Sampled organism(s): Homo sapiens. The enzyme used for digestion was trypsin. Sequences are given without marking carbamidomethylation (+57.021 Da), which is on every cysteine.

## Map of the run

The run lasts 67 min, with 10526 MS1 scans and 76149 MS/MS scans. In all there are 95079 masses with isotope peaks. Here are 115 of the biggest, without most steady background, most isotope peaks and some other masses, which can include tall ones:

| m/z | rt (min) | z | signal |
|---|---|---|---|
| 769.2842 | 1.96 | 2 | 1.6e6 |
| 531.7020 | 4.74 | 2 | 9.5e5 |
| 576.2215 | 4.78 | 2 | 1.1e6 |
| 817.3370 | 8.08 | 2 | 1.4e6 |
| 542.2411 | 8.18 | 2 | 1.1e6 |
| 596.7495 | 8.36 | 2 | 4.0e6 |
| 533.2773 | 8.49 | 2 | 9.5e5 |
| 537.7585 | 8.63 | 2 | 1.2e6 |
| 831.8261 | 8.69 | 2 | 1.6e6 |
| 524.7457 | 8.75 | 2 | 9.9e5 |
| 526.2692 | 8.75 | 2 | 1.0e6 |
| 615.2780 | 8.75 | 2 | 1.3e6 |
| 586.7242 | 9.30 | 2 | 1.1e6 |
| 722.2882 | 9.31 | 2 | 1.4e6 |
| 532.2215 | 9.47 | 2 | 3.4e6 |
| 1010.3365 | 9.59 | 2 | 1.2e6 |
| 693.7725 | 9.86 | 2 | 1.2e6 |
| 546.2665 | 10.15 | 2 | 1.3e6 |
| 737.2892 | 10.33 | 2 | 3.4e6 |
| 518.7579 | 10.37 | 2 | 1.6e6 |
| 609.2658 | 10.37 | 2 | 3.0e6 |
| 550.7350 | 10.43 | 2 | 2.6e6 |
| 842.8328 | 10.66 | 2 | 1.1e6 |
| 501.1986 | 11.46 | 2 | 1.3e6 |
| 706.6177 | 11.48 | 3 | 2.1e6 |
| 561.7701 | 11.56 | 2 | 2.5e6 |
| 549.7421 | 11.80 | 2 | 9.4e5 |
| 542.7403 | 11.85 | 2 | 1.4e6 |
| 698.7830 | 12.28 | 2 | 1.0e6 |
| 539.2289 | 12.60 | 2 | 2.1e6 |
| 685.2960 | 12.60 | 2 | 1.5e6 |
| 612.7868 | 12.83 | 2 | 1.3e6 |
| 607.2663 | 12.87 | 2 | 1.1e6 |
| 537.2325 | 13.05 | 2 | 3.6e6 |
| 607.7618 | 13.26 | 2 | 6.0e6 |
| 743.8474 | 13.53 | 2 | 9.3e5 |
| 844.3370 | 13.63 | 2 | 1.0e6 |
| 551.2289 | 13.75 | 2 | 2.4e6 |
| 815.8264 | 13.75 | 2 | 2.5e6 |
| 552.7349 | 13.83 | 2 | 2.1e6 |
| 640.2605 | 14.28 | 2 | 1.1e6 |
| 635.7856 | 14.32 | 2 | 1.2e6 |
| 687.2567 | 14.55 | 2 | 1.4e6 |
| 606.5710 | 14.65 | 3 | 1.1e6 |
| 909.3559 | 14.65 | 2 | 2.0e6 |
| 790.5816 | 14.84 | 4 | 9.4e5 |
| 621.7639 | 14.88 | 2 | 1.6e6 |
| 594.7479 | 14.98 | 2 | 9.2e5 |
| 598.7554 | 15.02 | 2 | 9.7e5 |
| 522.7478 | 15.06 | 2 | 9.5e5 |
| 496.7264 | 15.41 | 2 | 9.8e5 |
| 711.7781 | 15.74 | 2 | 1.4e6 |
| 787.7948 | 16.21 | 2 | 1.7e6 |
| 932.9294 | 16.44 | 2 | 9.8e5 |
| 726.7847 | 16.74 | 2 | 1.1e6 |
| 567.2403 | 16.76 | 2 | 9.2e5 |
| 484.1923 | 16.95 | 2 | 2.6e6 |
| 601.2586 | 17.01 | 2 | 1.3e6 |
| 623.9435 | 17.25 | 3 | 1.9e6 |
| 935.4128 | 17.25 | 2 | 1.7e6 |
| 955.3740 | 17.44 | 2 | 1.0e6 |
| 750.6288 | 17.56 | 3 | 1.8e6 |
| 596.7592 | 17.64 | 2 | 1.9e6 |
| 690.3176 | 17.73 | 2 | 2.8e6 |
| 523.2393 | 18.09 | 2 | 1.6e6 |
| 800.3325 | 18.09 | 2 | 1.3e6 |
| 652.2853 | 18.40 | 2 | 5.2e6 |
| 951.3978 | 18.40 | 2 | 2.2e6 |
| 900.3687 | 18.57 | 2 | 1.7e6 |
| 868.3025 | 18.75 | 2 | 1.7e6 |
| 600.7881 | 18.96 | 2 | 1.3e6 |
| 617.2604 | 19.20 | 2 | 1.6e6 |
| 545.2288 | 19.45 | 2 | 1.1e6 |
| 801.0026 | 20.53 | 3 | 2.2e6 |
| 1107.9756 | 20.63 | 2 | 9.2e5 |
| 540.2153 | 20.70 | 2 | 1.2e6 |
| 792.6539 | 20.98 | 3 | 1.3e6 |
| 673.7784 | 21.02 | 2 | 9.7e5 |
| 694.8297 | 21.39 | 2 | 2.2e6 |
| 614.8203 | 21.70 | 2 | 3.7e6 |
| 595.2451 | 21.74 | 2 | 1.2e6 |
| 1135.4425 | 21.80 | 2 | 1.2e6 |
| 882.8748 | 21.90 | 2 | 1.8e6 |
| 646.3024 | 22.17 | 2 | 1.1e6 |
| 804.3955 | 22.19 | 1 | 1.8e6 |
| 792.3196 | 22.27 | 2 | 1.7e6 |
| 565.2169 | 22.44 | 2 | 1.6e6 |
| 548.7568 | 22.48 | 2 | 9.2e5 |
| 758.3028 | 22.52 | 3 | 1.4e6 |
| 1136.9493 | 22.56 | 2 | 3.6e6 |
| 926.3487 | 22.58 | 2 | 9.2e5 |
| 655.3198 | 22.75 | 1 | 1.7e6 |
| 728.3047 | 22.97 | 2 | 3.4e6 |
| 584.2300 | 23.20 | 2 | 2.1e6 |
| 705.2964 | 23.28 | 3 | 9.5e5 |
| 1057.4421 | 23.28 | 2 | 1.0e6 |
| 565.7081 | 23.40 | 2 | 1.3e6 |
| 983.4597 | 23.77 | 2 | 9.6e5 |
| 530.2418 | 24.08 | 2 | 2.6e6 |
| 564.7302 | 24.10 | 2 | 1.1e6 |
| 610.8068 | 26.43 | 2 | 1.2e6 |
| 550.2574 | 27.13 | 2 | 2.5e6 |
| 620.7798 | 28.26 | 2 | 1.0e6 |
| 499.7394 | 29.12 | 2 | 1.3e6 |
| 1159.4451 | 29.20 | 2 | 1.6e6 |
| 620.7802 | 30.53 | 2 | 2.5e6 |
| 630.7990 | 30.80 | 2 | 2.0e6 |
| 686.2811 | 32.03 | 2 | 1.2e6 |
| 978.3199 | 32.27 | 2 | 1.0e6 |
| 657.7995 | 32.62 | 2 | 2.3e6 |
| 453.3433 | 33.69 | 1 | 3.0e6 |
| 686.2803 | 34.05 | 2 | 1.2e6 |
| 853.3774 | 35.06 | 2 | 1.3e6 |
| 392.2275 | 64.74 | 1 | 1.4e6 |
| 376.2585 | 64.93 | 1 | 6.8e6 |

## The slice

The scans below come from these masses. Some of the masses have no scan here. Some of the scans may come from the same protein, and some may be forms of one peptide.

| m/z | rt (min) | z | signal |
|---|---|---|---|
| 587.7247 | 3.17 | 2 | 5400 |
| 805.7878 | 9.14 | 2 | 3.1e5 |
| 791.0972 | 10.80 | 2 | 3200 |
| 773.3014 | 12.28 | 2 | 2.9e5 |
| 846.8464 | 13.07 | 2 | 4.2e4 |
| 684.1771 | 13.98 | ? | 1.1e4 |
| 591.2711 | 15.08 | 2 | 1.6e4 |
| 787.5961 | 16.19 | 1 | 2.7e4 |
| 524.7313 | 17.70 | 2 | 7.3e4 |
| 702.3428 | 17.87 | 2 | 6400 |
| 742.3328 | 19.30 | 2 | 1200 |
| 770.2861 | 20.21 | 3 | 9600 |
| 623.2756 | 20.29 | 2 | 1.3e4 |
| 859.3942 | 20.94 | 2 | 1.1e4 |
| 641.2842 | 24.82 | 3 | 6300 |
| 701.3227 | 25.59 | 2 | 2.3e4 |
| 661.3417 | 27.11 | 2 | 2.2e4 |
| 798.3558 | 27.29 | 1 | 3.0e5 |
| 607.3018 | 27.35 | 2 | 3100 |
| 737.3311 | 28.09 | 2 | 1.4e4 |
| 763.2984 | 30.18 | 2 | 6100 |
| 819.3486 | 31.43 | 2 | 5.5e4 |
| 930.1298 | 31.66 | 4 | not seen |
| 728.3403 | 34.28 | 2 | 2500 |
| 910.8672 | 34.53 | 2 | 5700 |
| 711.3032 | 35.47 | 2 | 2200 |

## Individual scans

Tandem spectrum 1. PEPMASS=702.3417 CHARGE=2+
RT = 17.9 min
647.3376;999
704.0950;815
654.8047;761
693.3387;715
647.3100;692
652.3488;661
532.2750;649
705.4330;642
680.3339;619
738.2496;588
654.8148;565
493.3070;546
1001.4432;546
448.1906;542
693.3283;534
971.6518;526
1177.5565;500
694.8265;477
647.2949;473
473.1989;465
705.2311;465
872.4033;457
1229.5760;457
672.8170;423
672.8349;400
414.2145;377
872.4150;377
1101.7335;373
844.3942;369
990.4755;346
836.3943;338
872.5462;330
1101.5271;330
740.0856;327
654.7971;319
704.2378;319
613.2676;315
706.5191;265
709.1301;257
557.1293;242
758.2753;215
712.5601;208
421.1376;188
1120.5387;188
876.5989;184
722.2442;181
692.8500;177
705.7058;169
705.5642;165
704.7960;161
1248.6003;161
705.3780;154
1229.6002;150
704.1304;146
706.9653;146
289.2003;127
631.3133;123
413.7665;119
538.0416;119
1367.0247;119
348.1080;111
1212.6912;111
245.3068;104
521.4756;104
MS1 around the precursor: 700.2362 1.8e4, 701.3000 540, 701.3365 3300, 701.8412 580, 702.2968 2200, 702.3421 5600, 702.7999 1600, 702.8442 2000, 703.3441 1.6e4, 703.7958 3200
Peak identities: 414.21 -> b4 | 532.28 -> y4 | 647.29 -> y5 | 693.34 -> prec-H2O^2 | 872.42 -> b8 | 990.48 -> y8 | 1001.44 -> b9 | 1101.53 -> y9-H2O | 1229.58 -> b11
Sequence: RAGELTEDEVER - 90%
Source protein: Small ribosomal subunit protein uS13 (RPS18, P62269)

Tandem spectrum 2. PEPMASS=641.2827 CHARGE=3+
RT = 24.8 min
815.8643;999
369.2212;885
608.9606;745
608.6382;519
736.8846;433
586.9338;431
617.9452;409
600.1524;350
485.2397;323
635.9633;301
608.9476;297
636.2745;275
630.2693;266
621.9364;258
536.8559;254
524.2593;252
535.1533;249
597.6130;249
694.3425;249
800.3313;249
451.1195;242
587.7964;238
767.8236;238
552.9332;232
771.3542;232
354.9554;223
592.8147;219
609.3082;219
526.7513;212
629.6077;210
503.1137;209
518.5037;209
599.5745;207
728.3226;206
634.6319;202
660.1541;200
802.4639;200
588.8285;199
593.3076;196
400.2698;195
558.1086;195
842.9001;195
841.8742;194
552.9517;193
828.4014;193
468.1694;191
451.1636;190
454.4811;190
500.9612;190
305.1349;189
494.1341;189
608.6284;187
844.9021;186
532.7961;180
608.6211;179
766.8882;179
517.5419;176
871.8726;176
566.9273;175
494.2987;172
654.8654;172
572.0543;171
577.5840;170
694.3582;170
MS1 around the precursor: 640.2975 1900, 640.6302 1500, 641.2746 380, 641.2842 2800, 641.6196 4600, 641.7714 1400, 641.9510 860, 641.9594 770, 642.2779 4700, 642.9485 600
Peak identities: 369.22 -> y3 | 535.15 -> b3 | 608.62 -> prec-H3PO4^3 | 694.34 -> y13^2 | 728.32 -> b13-H3PO4^2 | 815.86 -> y14^2
Sequence: YQY[Phospho]GGLNSGRPVT[Phospho]PPR - 55%
Source protein: Serine/threonine-protein phosphatase PP1-beta catalytic subunit (PPP1CB, P62140), if the peptide is right

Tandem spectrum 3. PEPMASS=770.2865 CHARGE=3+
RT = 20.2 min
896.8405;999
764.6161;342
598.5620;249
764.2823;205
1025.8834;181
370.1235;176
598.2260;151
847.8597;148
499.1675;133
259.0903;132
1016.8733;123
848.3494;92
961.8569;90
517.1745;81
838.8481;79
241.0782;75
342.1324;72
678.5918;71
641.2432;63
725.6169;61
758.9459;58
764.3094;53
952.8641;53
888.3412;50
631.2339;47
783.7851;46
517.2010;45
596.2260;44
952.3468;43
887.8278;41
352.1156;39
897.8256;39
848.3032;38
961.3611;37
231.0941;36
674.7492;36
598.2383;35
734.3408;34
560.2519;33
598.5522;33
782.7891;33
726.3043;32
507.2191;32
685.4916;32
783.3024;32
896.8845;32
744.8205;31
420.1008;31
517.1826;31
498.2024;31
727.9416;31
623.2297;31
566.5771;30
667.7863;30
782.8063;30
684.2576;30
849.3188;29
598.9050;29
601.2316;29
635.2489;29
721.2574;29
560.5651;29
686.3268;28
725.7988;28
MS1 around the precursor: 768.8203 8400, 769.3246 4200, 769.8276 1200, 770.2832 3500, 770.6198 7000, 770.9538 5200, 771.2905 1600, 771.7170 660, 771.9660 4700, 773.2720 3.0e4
Peak identities: 231.09 -> a2 | 241.08 -> b2-H2O | 259.09 -> b2 | 370.12 -> b3-H2O | 498.20 -> y7^2 | 499.17 -> b4-H2O | 517.17 -> b4 | 596.23 -> b5-H2O | 631.23 -> y9^2 | 641.24 -> y15^3 | 674.75 -> y10^2 | 684.26 -> y16^3 | 764.28 -> prec-H2O^3 | 764.62 -> prec-NH3^3 | 782.79 -> y12^2 | 847.86 -> y14-H3PO4^2 | 848.30 -> y13^2 | 887.83 -> y14-H2O^2 | 896.84 -> y14^2 | 952.35 -> y15-H2O^2 | 961.36 -> b8 | 1016.87 -> y16-H2O^2 | 1025.88 -> y16^2
Sequence: EEEEPMDTSS[Phospho]VTHTEHY[Phospho]K - 40%; alternatively EEEEPMDTSS[Phospho]VTHT[Phospho]EHYK - 15%; alternatively EEEEPMDTSS[Phospho]VT[Phospho]HTEHYK - 15%; alternatively EEEEPMDTSSVTHT[Phospho]EHY[Phospho]K - 5%
Source protein: Heterogeneous nuclear ribonucleoprotein R (HNRNPR, O43390), if the peptide is right

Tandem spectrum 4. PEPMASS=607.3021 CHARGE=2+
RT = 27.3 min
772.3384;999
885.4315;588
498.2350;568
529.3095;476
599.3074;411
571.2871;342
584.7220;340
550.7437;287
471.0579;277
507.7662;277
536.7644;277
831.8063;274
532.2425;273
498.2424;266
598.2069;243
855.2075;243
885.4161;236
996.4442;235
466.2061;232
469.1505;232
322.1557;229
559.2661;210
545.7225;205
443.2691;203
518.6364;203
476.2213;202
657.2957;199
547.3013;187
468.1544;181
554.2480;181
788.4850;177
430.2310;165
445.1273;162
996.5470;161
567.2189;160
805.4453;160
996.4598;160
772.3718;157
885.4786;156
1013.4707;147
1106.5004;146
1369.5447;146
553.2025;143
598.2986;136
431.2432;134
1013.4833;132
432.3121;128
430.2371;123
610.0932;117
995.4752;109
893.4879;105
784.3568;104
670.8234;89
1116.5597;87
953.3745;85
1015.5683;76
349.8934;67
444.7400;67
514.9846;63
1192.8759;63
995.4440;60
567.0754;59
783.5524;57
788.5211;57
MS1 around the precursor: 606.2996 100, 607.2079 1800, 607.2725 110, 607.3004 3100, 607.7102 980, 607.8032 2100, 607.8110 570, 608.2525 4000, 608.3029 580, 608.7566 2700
Peak identities: 430.24 -> y4 | 498.24 -> y8-H2O^2 | 529.31 -> y5 | 598.30 -> prec-H2O^2 | 772.34 -> y6 | 784.36 -> b6 | 885.42 -> y7 | 995.48 -> y8-H2O | 996.46 -> y8-NH3 | 1013.48 -> y8
Sequence: VTQLY[Phospho]VPASR - 99%
Source protein: Ubiquitin-protein ligase E3C (UBE3C, Q15386)

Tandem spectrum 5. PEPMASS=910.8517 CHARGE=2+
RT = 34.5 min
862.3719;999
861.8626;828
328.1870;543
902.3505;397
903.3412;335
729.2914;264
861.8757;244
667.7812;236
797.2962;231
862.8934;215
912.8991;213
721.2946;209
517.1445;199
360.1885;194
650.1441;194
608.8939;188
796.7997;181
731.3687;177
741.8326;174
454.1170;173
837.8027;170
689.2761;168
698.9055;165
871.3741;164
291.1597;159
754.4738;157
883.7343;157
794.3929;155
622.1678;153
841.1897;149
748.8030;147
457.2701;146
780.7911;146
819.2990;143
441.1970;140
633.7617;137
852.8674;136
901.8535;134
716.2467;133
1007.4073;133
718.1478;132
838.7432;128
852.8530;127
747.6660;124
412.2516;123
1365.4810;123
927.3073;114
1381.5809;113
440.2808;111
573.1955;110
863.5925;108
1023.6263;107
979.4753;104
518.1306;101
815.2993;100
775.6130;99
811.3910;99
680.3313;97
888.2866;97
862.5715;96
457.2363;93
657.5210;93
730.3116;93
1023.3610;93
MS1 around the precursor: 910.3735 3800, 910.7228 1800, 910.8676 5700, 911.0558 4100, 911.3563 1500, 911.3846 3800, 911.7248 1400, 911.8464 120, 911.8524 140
Peak identities: 328.19 -> b3 | 360.19 -> y4-H3PO4 | 457.24 -> b4 | 573.20 -> y5 | 633.76 -> y10-H3PO4^2 | 729.29 -> y6 | 796.80 -> y12^2 | 797.30 -> y12^2 13C | 837.80 -> b13^2 | 861.86 -> prec-H3PO4^2 | 862.37 -> prec-H3PO4^2 13C | 901.85 -> prec-H2O^2 | 902.35 -> prec-NH3^2 | 1007.41 -> y8
Sequence: DIVENY[Phospho]FMRDS[Phospho]GSK - 55%; alternatively DIVENY[Phospho]FMRDSGS[Phospho]K - 45%
Source protein: Transcription intermediary factor 1-beta (TRIM28, Q13263)

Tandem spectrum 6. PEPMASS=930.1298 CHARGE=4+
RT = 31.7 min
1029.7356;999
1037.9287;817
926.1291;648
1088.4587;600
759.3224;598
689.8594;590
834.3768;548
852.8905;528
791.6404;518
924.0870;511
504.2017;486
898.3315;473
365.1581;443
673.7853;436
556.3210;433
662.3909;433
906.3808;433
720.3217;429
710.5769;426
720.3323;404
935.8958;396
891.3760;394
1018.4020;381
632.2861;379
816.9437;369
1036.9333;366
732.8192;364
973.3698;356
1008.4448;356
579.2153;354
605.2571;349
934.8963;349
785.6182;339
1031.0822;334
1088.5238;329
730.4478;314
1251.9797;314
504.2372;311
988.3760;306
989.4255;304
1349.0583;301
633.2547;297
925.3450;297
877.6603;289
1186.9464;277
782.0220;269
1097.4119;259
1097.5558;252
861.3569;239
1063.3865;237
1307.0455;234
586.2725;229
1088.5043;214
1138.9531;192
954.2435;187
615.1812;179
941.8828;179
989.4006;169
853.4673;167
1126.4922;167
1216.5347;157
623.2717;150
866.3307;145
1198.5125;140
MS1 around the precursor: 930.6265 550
Peak identities: 504.20 -> b6 | 791.64 -> y22^3 | 906.38 -> y17^2 | 934.90 -> y18^2 | 989.40 -> b10 | 1036.93 -> y20^2 | 1088.46 -> b11 | 1097.56 -> y11 | 1186.95 -> y22^2 | 1198.51 -> b12-H2O | 1216.53 -> b12
Sequence: QGSGSSQPMEVQEGY[Phospho]GFGSGDDPY[Phospho]SSAEPHVSGVK - 90%
Source protein: Transcription intermediary factor 1-beta (TRIM28, Q13263)

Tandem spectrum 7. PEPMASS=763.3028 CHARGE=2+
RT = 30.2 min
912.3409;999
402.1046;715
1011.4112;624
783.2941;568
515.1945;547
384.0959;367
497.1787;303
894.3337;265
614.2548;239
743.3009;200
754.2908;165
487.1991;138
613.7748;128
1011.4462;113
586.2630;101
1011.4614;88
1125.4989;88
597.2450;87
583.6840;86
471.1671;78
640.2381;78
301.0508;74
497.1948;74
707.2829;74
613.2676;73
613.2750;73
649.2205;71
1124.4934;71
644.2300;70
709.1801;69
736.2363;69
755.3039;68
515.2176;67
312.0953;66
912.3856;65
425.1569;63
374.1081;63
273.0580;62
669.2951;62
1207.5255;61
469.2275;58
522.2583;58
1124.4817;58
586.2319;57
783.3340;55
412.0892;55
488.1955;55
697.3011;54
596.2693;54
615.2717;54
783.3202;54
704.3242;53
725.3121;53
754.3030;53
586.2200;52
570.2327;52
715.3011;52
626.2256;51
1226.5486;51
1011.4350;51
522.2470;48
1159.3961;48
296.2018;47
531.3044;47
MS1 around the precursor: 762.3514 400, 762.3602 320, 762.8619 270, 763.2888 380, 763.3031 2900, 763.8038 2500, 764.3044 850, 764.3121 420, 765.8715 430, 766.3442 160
Peak identities: 374.11 -> a3 | 384.10 -> b3-H2O | 402.10 -> b3 | 487.20 -> a4 | 497.18 -> b4-H2O | 497.19 -> y7-H2O^2 | 515.19 -> b4 | 522.26 -> y4-H2O | 586.26 -> a5 | 613.28 -> y9^2 | 614.25 -> b5 | 743.30 -> b6 | 754.29 -> prec-H2O^2 | 783.29 -> y5 | 894.33 -> y6-H2O | 912.34 -> y6 | 1011.41 -> y7 | 1124.49 -> y8 | 1125.50 -> y8 13C | 1207.53 -> y9-H2O
Sequence: GY[Phospho]TLVEY[Phospho]ETYK - 95%
Source protein: RNA-binding protein 8A (RBM8A, Q9Y5S9)

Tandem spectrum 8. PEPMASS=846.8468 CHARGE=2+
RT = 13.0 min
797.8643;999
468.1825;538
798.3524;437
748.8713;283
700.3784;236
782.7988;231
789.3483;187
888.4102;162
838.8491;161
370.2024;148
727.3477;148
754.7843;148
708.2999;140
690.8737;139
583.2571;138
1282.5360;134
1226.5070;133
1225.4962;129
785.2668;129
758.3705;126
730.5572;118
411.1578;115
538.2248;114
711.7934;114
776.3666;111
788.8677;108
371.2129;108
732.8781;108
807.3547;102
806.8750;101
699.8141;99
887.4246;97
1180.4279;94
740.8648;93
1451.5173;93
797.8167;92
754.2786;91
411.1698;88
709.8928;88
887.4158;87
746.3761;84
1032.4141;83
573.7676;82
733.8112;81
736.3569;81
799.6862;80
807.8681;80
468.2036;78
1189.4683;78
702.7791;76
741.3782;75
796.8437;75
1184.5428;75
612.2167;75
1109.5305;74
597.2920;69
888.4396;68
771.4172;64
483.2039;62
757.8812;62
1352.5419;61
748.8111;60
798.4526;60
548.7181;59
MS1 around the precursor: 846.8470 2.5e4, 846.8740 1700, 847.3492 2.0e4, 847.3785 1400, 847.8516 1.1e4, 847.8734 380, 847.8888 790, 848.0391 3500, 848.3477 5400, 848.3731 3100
Peak identities: 370.20 -> b4-H3PO4 | 411.17 -> y3 | 468.18 -> b4 | 708.30 -> y6 | 733.81 -> y13-H3PO4^2 | 754.28 -> y12^2 | 754.78 -> y12^2 13C | 782.80 -> y13^2 | 797.86 -> prec-H3PO4^2 | 887.42 -> b8-H3PO4 | 1184.54 -> b11-H3PO4 | 1225.50 -> y10 | 1226.51 -> y10 13C | 1282.54 -> b11
Sequence: KGTT[Phospho]PPRS[Phospho]PEAS[Phospho]PK - 40%
Source protein: Junctophilin-1 (JPH1, Q9HDC5), if the peptide is right

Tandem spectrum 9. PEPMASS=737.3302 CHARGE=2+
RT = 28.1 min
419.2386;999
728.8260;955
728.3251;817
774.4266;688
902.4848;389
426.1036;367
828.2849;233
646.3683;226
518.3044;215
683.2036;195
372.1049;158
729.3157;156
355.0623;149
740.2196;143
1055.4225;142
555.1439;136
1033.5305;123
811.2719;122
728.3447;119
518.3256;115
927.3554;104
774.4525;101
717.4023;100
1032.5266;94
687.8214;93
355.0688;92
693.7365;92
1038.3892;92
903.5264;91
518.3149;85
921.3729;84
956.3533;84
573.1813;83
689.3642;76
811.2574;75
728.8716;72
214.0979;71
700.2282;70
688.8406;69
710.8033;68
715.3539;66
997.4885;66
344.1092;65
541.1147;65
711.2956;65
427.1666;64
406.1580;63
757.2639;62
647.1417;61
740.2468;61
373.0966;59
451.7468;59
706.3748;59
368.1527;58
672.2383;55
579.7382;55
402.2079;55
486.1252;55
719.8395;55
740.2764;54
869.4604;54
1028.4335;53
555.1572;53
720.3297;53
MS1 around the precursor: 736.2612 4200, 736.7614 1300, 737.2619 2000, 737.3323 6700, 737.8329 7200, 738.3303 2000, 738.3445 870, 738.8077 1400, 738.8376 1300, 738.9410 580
Peak identities: 355.07 -> b2-NH3 | 402.21 -> y3-NH3 | 419.24 -> y3 | 426.10 -> b3-NH3 | 451.75 -> y8^2 | 518.30 -> y4 | 555.14 -> b4-NH3 | 646.37 -> y5 | 672.24 -> a5 | 683.20 -> b5-NH3 | 700.23 -> b5 | 717.40 -> y6 | 728.33 -> prec-H2O^2 | 728.83 -> prec-NH3^2 | 740.22 -> b6-NH3 | 757.26 -> b6 | 774.43 -> y7 | 811.27 -> b7-NH3 | 828.28 -> b7 | 902.48 -> y8 | 956.35 -> b8 | 1038.39 -> b9-NH3 | 1055.42 -> b9
Sequence: QY[Phospho]AEQGAQVPFR - 99%
Source protein: Retinoic acid-induced protein 1 (RAI1, Q7Z5J4)

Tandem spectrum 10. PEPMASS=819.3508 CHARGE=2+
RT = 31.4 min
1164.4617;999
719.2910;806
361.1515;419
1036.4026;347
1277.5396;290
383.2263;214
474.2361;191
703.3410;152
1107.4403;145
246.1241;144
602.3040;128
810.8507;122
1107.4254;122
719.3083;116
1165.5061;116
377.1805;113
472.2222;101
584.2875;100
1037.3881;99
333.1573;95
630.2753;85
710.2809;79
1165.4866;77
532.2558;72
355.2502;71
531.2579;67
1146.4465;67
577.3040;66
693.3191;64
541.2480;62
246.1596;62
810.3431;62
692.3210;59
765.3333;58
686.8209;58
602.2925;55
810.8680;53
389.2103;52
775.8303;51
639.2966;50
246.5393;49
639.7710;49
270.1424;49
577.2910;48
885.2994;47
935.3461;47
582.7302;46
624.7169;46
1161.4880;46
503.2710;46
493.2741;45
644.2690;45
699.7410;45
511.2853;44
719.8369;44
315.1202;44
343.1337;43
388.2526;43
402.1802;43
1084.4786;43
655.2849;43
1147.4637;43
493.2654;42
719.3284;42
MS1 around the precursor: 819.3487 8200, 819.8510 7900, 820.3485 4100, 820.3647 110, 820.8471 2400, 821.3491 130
Peak identities: 333.16 -> a3 | 361.15 -> b3 | 377.18 -> y3 | 402.18 -> int. CIGA | 474.24 -> b4 | 531.26 -> b5 | 577.29 -> y5 | 582.73 -> y10^2 | 584.29 -> b6-H2O | 602.29 -> b6 | 630.28 -> y11-H2O^2 | 692.32 -> y6 | 703.34 -> b7 | 710.28 -> y12-H2O^2 | 719.29 -> y12^2 | 775.83 -> y13^2 | 810.34 -> prec-H2O^2 | 935.35 -> y7 | 1036.40 -> y8 | 1107.44 -> y9 | 1146.45 -> y10-H2O | 1164.46 -> y10 | 1277.54 -> y11
Sequence: SLCIGATY[Phospho]DVTDSR - 99%
Source protein: Pescadillo homolog (PES1, O00541)

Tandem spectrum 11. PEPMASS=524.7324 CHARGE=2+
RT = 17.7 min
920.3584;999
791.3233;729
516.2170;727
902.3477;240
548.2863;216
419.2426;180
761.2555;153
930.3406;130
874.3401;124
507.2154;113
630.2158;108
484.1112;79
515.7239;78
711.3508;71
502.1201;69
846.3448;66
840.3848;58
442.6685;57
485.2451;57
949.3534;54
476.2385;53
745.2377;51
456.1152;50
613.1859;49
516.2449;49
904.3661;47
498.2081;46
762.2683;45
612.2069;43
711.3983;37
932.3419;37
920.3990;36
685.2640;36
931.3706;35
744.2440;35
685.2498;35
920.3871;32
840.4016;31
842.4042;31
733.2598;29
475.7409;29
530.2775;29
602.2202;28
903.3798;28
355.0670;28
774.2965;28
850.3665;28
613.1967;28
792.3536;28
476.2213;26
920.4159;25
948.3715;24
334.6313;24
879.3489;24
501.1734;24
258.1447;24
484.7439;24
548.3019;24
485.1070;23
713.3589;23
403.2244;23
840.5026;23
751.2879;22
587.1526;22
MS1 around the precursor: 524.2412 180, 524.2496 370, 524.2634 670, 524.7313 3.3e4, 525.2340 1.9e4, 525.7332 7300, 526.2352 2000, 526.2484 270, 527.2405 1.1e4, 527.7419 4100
Peak identities: 258.14 -> b2 | 419.24 -> y3 | 475.74 -> prec-H3PO4^2 | 484.11 -> int. EY[Phospho]E-H2O | 501.17 -> b3 | 502.12 -> int. EY[Phospho]E | 515.72 -> prec-H2O^2 | 516.22 -> prec-NH3^2 | 530.28 -> y4-H2O | 548.29 -> y4 | 602.22 -> a4 | 612.21 -> b4-H2O | 613.19 -> b4-NH3 | 630.22 -> b4 | 733.26 -> a5 | 761.26 -> b5 | 846.34 -> a6 | 874.34 -> b6 | 902.35 -> y6-H2O | 920.36 -> y6
Sequence: KEY[Phospho]EMLR - 99%
Source protein: E3 ubiquitin-protein ligase BRE1A (RNF20, Q5VTR2) (or a close relative)

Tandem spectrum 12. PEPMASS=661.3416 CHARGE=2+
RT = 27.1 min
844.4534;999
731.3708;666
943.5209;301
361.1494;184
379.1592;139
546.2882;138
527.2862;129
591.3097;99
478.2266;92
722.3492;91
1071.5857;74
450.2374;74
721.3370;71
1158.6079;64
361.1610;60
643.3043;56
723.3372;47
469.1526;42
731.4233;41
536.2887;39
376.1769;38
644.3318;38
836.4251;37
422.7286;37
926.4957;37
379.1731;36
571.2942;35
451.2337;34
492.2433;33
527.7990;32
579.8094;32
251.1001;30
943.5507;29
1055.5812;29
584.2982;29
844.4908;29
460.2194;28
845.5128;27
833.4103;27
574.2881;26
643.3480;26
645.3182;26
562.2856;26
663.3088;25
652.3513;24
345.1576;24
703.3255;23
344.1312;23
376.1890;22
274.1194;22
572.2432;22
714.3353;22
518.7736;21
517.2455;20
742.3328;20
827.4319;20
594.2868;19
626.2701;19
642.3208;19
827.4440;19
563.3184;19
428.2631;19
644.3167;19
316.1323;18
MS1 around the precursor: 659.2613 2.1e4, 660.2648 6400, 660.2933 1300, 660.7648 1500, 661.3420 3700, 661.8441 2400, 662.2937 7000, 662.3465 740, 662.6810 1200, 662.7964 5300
Peak identities: 251.10 -> b2 | 361.15 -> b3-H2O | 376.18 -> y3 | 379.16 -> b3 | 422.73 -> y8^2 | 460.22 -> b4-H2O | 478.23 -> b4 | 527.29 -> y10-H2O^2 | 536.29 -> y10^2 | 546.29 -> y5 | 563.32 -> a5 | 571.29 -> y11-NH3^2 | 574.29 -> b5-NH3 | 579.81 -> y11^2 | 591.31 -> b5 | 642.32 -> y6-H2O | 643.30 -> y6-NH3 | 644.33 -> b6-H2O | 645.32 -> b6-NH3 | 714.34 -> y7-NH3 | 731.37 -> y7 | 827.43 -> y8-NH3 | 833.41 -> b8 | 844.45 -> y8 | 926.50 -> y9-NH3 | 943.52 -> y9 | 1071.59 -> y10 | 1158.61 -> y11
Sequence: YSQVLANGLDNK - 99%
Source protein: Small ribosomal subunit protein uS13 (RPS18, P62269)

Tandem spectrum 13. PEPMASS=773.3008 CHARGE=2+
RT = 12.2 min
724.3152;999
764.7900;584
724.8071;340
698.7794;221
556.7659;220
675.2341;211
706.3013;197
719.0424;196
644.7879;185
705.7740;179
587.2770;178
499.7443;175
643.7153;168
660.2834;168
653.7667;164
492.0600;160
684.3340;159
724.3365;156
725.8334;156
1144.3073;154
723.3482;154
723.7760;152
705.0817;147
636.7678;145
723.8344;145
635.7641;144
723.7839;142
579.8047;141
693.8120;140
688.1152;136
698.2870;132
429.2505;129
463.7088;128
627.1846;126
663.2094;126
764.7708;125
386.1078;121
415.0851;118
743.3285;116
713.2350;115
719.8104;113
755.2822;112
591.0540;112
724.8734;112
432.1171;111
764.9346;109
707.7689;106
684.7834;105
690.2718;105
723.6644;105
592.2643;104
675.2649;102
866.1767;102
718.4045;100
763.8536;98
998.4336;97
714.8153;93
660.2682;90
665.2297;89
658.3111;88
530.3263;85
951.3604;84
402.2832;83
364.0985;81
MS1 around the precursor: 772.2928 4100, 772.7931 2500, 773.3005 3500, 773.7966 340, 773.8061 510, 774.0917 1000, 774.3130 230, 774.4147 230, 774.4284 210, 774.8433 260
Peak identities: 402.28 -> y3 | 432.12 -> b4-H3PO4 | 499.74 -> y9-H2O^2 | 592.26 -> y10^2 | 635.76 -> y11^2 | 724.32 -> prec-H3PO4^2 | 764.79 -> prec-NH3^2 | 1144.31 -> b10
Sequence: CDSS[Phospho]PDSAEDVRK - 45%; alternatively CDSSPDS[Phospho]AEDVRK - 25%; alternatively CDS[Phospho]SPDSAEDVRK - 15%
Source protein: Alpha-2-HS-glycoprotein (AHSG, P12763, Bos taurus), a common contaminant

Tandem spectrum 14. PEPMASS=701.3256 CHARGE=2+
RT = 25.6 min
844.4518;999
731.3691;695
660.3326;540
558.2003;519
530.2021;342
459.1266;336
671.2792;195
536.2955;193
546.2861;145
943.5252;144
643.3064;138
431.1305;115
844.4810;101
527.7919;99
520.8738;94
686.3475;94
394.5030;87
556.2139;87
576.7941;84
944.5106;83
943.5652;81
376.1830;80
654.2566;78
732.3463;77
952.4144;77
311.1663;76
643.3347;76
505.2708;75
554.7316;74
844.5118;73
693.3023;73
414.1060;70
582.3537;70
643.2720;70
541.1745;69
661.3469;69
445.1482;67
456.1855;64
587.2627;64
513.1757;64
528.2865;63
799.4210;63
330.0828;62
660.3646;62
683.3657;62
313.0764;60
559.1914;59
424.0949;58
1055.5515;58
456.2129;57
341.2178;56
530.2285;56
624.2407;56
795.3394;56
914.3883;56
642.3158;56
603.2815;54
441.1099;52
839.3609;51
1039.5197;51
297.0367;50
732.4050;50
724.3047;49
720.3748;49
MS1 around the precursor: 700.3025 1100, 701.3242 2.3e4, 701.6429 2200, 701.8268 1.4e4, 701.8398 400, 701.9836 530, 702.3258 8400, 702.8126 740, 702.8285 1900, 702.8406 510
Against scan 12, this peptide measures about 79.97 Da heavier. The peaks in common include scan 12's y3, y5, y7, y8, y9 and y10^2. Shifted by that mass: scan 12's b3 to 459.13, b4 to 558.20, b5 to 671.28.
Peak identities: 341.22 -> int. QVL | 376.18 -> y3 | 431.13 -> a3 | 441.11 -> b3-H2O | 459.13 -> b3 | 528.29 -> y5-H2O | 530.20 -> a4 | 536.30 -> y10^2 | 541.17 -> b4-NH3 | 546.29 -> y5 | 558.20 -> b4 | 642.32 -> y6-H2O | 643.31 -> y6-NH3 | 654.26 -> b5-NH3 | 660.33 -> y6 | 671.28 -> b5 | 724.30 -> b6-H2O | 731.37 -> y7 | 844.45 -> y8 | 943.53 -> y9
Sequence: Y[Phospho]SQVLANGLDNK - 99%
Source protein: Small ribosomal subunit protein uS13 (RPS18, P62269)

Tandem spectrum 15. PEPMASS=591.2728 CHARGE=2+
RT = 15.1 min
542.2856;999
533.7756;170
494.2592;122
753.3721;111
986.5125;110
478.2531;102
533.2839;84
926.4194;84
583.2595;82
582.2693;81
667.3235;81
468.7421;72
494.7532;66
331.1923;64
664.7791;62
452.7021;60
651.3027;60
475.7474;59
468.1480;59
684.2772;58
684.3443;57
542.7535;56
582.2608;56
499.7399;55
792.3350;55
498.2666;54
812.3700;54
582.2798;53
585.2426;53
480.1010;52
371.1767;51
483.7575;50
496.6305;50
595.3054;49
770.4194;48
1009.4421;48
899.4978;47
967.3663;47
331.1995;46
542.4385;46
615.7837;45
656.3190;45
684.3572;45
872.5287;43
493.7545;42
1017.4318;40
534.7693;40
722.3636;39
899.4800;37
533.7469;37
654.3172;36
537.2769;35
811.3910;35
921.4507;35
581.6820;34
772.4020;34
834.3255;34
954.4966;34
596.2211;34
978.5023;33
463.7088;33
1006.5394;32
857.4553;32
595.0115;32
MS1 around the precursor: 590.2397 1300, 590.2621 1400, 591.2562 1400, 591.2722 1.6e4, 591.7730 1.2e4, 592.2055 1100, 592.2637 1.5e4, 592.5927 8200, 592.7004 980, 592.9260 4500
Peak identities: 331.20 -> y3 | 463.71 -> y7^2 | 493.75 -> y9-H3PO4^2 | 498.27 -> b5 | 533.75 -> y9-H2O^2 | 542.29 -> prec-H3PO4^2 | 542.75 -> y9^2 | 582.27 -> prec-H2O^2 | 596.22 -> int. NKWS[Phospho] | 667.32 -> b6-NH3 | 684.28 -> y5 | 684.34 -> b6 | 753.37 -> b7-H3PO4 | 812.37 -> y6 | 834.33 -> b7-NH3 | 899.48 -> y8-H3PO4 | 926.42 -> y7 | 986.51 -> y9-H3PO4 | 1017.43 -> b9-H2O
Sequence: PSANKWS[Phospho]PSK - 95%
Source protein: Junctophilin-1 (JPH1, Q9HDC5)

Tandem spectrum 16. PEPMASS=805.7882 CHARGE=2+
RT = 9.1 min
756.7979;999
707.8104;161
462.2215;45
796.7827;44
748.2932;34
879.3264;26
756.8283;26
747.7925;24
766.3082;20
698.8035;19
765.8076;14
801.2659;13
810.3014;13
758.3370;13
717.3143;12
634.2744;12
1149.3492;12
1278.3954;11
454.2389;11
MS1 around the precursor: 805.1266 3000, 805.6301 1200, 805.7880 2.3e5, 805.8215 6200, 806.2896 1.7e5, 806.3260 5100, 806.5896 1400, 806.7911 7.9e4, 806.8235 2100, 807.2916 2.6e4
Peak identities: 454.24 -> b4-H3PO4 | 462.22 -> y4 | 634.27 -> y6 | 756.80 -> prec-H3PO4^2 | 796.78 -> prec-H2O^2 | 801.27 -> y7 | 810.30 -> b6 | 879.33 -> b7-H3PO4 | 1149.35 -> b9 | 1278.40 -> b10
Sequence: RVES[Phospho]EES[Phospho]GDEEGK - 90%
Source protein: Protein phosphatase 1 regulatory subunit 7 (PPP1R7, Q15435)

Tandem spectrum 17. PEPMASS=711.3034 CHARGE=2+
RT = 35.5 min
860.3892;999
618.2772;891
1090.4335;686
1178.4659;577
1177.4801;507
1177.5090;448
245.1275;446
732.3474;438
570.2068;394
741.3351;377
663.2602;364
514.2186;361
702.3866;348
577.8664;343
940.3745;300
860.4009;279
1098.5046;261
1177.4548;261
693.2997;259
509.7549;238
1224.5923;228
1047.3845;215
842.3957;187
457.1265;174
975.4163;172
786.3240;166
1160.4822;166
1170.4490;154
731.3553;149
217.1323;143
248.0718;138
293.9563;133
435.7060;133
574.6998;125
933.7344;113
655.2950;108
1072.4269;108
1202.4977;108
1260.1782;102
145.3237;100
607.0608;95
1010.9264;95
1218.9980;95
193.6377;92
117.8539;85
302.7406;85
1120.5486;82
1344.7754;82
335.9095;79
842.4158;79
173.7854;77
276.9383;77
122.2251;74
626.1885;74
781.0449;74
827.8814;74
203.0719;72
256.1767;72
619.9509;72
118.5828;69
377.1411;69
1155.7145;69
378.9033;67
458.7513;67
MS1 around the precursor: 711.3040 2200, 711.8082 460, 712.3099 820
Peak identities: 245.13 -> b2 | 731.36 -> y5 | 786.32 -> b7-H2O | 842.40 -> y6-H2O | 860.39 -> y6 | 975.42 -> y7 | 1047.38 -> b8 | 1072.43 -> y8-H2O | 1090.43 -> y8 | 1177.48 -> y9
Sequence: MLSDDEIY[Phospho]SLR - 99%
Source protein: Kinetochore-associated protein 1 (KNTC1, P50748)

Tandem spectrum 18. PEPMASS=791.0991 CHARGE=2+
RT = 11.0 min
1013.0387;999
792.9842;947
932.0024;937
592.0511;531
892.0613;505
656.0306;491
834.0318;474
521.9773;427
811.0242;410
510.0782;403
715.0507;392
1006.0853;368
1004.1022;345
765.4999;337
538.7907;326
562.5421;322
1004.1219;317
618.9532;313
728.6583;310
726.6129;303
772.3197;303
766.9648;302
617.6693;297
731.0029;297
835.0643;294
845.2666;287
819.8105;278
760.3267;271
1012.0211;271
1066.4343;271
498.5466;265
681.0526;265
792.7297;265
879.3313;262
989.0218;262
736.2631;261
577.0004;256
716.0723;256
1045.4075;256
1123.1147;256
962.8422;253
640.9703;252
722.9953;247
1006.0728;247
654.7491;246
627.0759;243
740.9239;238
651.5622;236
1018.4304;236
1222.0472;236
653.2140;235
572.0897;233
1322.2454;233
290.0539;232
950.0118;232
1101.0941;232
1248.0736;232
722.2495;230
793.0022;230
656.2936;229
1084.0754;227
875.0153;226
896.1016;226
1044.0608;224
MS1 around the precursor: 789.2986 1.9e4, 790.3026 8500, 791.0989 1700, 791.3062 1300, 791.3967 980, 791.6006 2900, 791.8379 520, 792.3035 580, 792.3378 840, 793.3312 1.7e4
Peak identities: no ion series assigned
Sequence: no confident match

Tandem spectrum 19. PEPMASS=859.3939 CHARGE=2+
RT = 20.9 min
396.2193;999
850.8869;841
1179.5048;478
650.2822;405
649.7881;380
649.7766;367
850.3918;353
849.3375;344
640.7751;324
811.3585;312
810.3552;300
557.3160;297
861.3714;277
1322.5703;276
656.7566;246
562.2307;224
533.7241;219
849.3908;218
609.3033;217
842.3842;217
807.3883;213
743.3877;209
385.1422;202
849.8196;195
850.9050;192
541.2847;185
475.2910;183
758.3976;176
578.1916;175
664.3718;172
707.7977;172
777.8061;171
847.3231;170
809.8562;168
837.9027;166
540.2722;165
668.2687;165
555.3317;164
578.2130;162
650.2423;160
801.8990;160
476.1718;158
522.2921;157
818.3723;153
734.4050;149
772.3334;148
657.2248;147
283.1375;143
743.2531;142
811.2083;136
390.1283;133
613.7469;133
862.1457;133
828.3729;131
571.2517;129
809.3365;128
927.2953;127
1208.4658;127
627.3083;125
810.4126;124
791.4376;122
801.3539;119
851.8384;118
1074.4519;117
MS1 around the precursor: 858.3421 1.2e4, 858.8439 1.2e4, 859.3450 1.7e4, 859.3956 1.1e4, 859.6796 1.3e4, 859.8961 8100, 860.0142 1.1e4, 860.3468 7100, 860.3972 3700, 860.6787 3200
Peak identities: 396.22 -> b4 | 475.29 -> y5 | 540.27 -> b6 | 609.30 -> b7-H2O | 627.31 -> b7 | 734.41 -> y8 | 810.41 -> prec-H3PO4^2 | 850.39 -> prec-H2O^2 | 850.89 -> prec-NH3^2 | 1074.45 -> y10-NH3 | 1322.57 -> y13
Sequence: PQAVGSSNY[Phospho]ASTSAGLK - 50%
Source protein: BRISC complex subunit Abraxas 2 (ABRAXAS2, Q15018), if the peptide is right

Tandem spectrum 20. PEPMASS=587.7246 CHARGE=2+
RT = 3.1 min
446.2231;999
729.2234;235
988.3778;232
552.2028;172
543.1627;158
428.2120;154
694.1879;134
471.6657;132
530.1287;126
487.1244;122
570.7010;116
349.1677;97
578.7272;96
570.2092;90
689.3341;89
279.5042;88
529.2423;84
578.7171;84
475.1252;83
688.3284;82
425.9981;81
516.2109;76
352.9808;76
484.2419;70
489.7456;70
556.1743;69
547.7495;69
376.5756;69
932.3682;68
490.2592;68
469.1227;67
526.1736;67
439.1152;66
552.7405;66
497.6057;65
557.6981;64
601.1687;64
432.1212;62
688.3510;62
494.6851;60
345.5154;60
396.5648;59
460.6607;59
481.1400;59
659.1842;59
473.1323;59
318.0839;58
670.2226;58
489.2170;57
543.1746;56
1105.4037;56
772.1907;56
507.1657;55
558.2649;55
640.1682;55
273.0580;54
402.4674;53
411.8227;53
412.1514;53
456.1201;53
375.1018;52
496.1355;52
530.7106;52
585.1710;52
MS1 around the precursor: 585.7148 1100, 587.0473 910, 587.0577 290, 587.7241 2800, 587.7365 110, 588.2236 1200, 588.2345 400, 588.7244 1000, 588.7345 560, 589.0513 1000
Peak identities: 349.17 -> y3 | 428.21 -> y4-H2O | 446.22 -> y4 | 487.12 -> b4 | 494.69 -> y8^2 | 530.13 -> int. DGY[Phospho]N | 543.16 -> int. GY[Phospho]NQ | 552.20 -> y9^2 | 578.72 -> prec-H2O^2 | 601.17 -> b5 | 688.33 -> y6 | 729.22 -> b6 | 988.38 -> y8
Sequence: ADGY[Phospho]NQPDSK - 99%
Source protein: Heterogeneous nuclear ribonucleoprotein R (HNRNPR, O43390) (or a close relative)

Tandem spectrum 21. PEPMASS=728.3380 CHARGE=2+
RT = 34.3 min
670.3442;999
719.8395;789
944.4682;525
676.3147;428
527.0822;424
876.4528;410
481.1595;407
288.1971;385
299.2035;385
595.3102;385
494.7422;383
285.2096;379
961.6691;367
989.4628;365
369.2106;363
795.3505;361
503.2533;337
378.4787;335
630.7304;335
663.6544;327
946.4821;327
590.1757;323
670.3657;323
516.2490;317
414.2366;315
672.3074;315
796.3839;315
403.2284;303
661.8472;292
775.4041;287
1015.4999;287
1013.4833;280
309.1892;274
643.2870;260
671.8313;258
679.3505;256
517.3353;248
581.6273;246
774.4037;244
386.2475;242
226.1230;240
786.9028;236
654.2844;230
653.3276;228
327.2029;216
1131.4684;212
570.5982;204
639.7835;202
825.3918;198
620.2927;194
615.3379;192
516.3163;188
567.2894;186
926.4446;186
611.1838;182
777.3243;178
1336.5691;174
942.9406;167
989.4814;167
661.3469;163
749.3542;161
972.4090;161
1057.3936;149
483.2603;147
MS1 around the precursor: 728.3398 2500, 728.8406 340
Peak identities: 309.19 -> b4-H2O | 327.20 -> b4 | 403.23 -> y3 | 414.24 -> b5 | 483.26 -> b6-H3PO4 | 516.25 -> y9-H3PO4^2 | 516.32 -> y4 | 643.29 -> y11^2 | 679.35 -> prec-H3PO4^2 | 719.84 -> prec-NH3^2 | 774.40 -> y6 | 944.47 -> y8-H3PO4
Sequence: LGGVSS[Phospho]TEELDIR - 70%; alternatively LGGVSST[Phospho]EELDIR - 25%
Source protein: E3 ubiquitin-protein ligase BRE1A (RNF20, Q5VTR2)

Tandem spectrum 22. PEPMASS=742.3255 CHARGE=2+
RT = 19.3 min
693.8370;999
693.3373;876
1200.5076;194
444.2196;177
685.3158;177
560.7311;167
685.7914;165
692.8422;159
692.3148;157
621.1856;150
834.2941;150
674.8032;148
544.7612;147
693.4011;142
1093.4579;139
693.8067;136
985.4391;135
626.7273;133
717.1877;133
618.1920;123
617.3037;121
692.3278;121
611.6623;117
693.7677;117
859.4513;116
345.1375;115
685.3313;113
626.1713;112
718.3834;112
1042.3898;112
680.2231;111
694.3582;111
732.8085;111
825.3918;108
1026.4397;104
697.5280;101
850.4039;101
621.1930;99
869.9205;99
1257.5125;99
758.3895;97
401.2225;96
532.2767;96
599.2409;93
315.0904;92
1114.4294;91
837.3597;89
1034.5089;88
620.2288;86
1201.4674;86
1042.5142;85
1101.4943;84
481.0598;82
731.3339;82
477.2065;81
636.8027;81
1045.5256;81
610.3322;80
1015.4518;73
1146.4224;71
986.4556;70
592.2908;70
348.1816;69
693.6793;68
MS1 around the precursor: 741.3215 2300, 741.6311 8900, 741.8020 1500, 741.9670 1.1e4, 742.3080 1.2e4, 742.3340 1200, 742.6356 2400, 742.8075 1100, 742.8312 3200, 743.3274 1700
Peak identities: 532.28 -> y4 | 610.33 -> b6-H3PO4 | 693.34 -> prec-H3PO4^2 | 837.36 -> b7 | 1101.49 -> y9-H3PO4
Sequence: RAGELT[Phospho]EDEVER - 80%
Source protein: Small ribosomal subunit protein uS13 (RPS18, P62269), if the peptide is right

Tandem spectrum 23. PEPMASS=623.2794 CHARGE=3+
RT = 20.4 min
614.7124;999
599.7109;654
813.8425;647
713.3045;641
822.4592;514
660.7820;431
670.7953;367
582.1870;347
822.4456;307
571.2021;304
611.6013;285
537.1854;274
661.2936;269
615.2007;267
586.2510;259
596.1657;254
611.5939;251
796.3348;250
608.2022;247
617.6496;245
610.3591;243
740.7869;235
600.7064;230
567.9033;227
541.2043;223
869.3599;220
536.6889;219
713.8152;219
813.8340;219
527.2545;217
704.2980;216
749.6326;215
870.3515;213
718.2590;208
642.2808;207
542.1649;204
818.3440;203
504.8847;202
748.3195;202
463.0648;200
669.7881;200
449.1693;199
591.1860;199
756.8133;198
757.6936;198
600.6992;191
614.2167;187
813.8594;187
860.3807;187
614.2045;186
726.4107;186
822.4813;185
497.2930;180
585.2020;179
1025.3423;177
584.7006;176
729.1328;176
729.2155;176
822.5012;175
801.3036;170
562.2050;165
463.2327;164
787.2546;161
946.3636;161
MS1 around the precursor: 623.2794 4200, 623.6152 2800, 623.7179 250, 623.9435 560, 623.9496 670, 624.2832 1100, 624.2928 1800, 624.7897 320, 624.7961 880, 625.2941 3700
Peak identities: 463.23 -> int. PDIH | 504.88 -> y14^3 | 660.78 -> y12-H2O^2 | 669.79 -> y12^2 | 704.30 -> y13-H2O^2 | 713.30 -> y13^2 | 756.81 -> y14^2 | 813.84 -> y15^2 | 822.45 -> y8 | 869.36 -> y16-NH3^2
Sequence: IQNSSGTDY[Phospho]PDIHAAAK - 90%
Source protein: Kinetochore-associated protein 1 (KNTC1, P50748)

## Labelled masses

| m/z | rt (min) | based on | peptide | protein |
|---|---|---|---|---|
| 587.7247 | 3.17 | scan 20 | ADGY[Phospho]NQPDSK | HNRNPR (or a close relative) |
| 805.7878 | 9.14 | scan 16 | RVES[Phospho]EES[Phospho]GDEEGK | PPP1R7 |
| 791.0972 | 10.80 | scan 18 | unknown | - |
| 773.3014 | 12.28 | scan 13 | CDSS[Phospho]PDSAEDVRK (site uncertain) | AHSG of Bos taurus, a contaminant |
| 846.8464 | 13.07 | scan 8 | KGTT[Phospho]PPRS[Phospho]PEAS[Phospho]PK (only a guess) | JPH1, if the peptide is right |
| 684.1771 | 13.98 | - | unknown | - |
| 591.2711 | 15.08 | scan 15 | PSANKWS[Phospho]PSK | JPH1 |
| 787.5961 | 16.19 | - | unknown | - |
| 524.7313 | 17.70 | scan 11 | KEY[Phospho]EMLR | RNF20 (or a close relative) |
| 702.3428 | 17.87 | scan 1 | RAGELTEDEVER | RPS18 |
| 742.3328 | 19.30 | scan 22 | RAGELT[Phospho]EDEVER (uncertain) | RPS18, if the peptide is right |
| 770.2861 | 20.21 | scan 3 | EEEEPMDTSS[Phospho]VTHTEHY[Phospho]K (only a guess) | HNRNPR, if the peptide is right |
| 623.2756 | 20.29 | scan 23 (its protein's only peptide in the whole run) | IQNSSGTDY[Phospho]PDIHAAAK | KNTC1 (rests on one peptide) |
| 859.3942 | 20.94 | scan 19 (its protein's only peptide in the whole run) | PQAVGSSNY[Phospho]ASTSAGLK (uncertain) | ABRAXAS2, if the peptide is right (rests on one peptide) |
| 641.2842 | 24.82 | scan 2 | YQY[Phospho]GGLNSGRPVT[Phospho]PPR (uncertain) | PPP1CB, if the peptide is right |
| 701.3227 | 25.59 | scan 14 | Y[Phospho]SQVLANGLDNK | RPS18 |
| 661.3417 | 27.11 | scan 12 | YSQVLANGLDNK | RPS18 |
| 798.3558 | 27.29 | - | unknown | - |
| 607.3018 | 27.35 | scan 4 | VTQLY[Phospho]VPASR | UBE3C |
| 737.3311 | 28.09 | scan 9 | QY[Phospho]AEQGAQVPFR | RAI1 |
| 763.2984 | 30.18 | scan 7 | GY[Phospho]TLVEY[Phospho]ETYK | RBM8A |
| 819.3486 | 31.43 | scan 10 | SLCIGATY[Phospho]DVTDSR | PES1 |
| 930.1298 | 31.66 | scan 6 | QGSGSSQPMEVQEGY[Phospho]GFGSGDDPY[Phospho]SSAEPHVSGVK | TRIM28 |
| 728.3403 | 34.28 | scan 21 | LGGVSS[Phospho]TEELDIR (site uncertain) | RNF20 |
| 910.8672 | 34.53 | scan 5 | DIVENY[Phospho]FMRDS[Phospho]GSK (site uncertain) | TRIM28 |
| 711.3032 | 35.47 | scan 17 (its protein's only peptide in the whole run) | MLSDDEIY[Phospho]SLR | KNTC1 (rests on one peptide) |

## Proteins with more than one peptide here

- Scans 1, 12 and 14: 2 peptides of Small ribosomal subunit protein uS13 (RPS18, P62269). These scans cover residues 55-66 and 95-106 of its 152 residues. Scan 22 may belong here too.
- Scans 5 and 6: 2 peptides of Transcription intermediary factor 1-beta (TRIM28, Q13263). These scans cover residues 128-141 and 435-469 of its 835 residues.
- Scans 11 and 21: 2 peptides of E3 ubiquitin-protein ligase BRE1A (RNF20, Q5VTR2). These scans cover residues 37-49 and 450-456 of its 975 residues. 1 of the peptides could also come from a close relative.
- Scans 17 and 23: 2 peptides of Kinetochore-associated protein 1 (KNTC1, P50748). These scans cover residues 888-898 and 1786-1802 of its 2209 residues.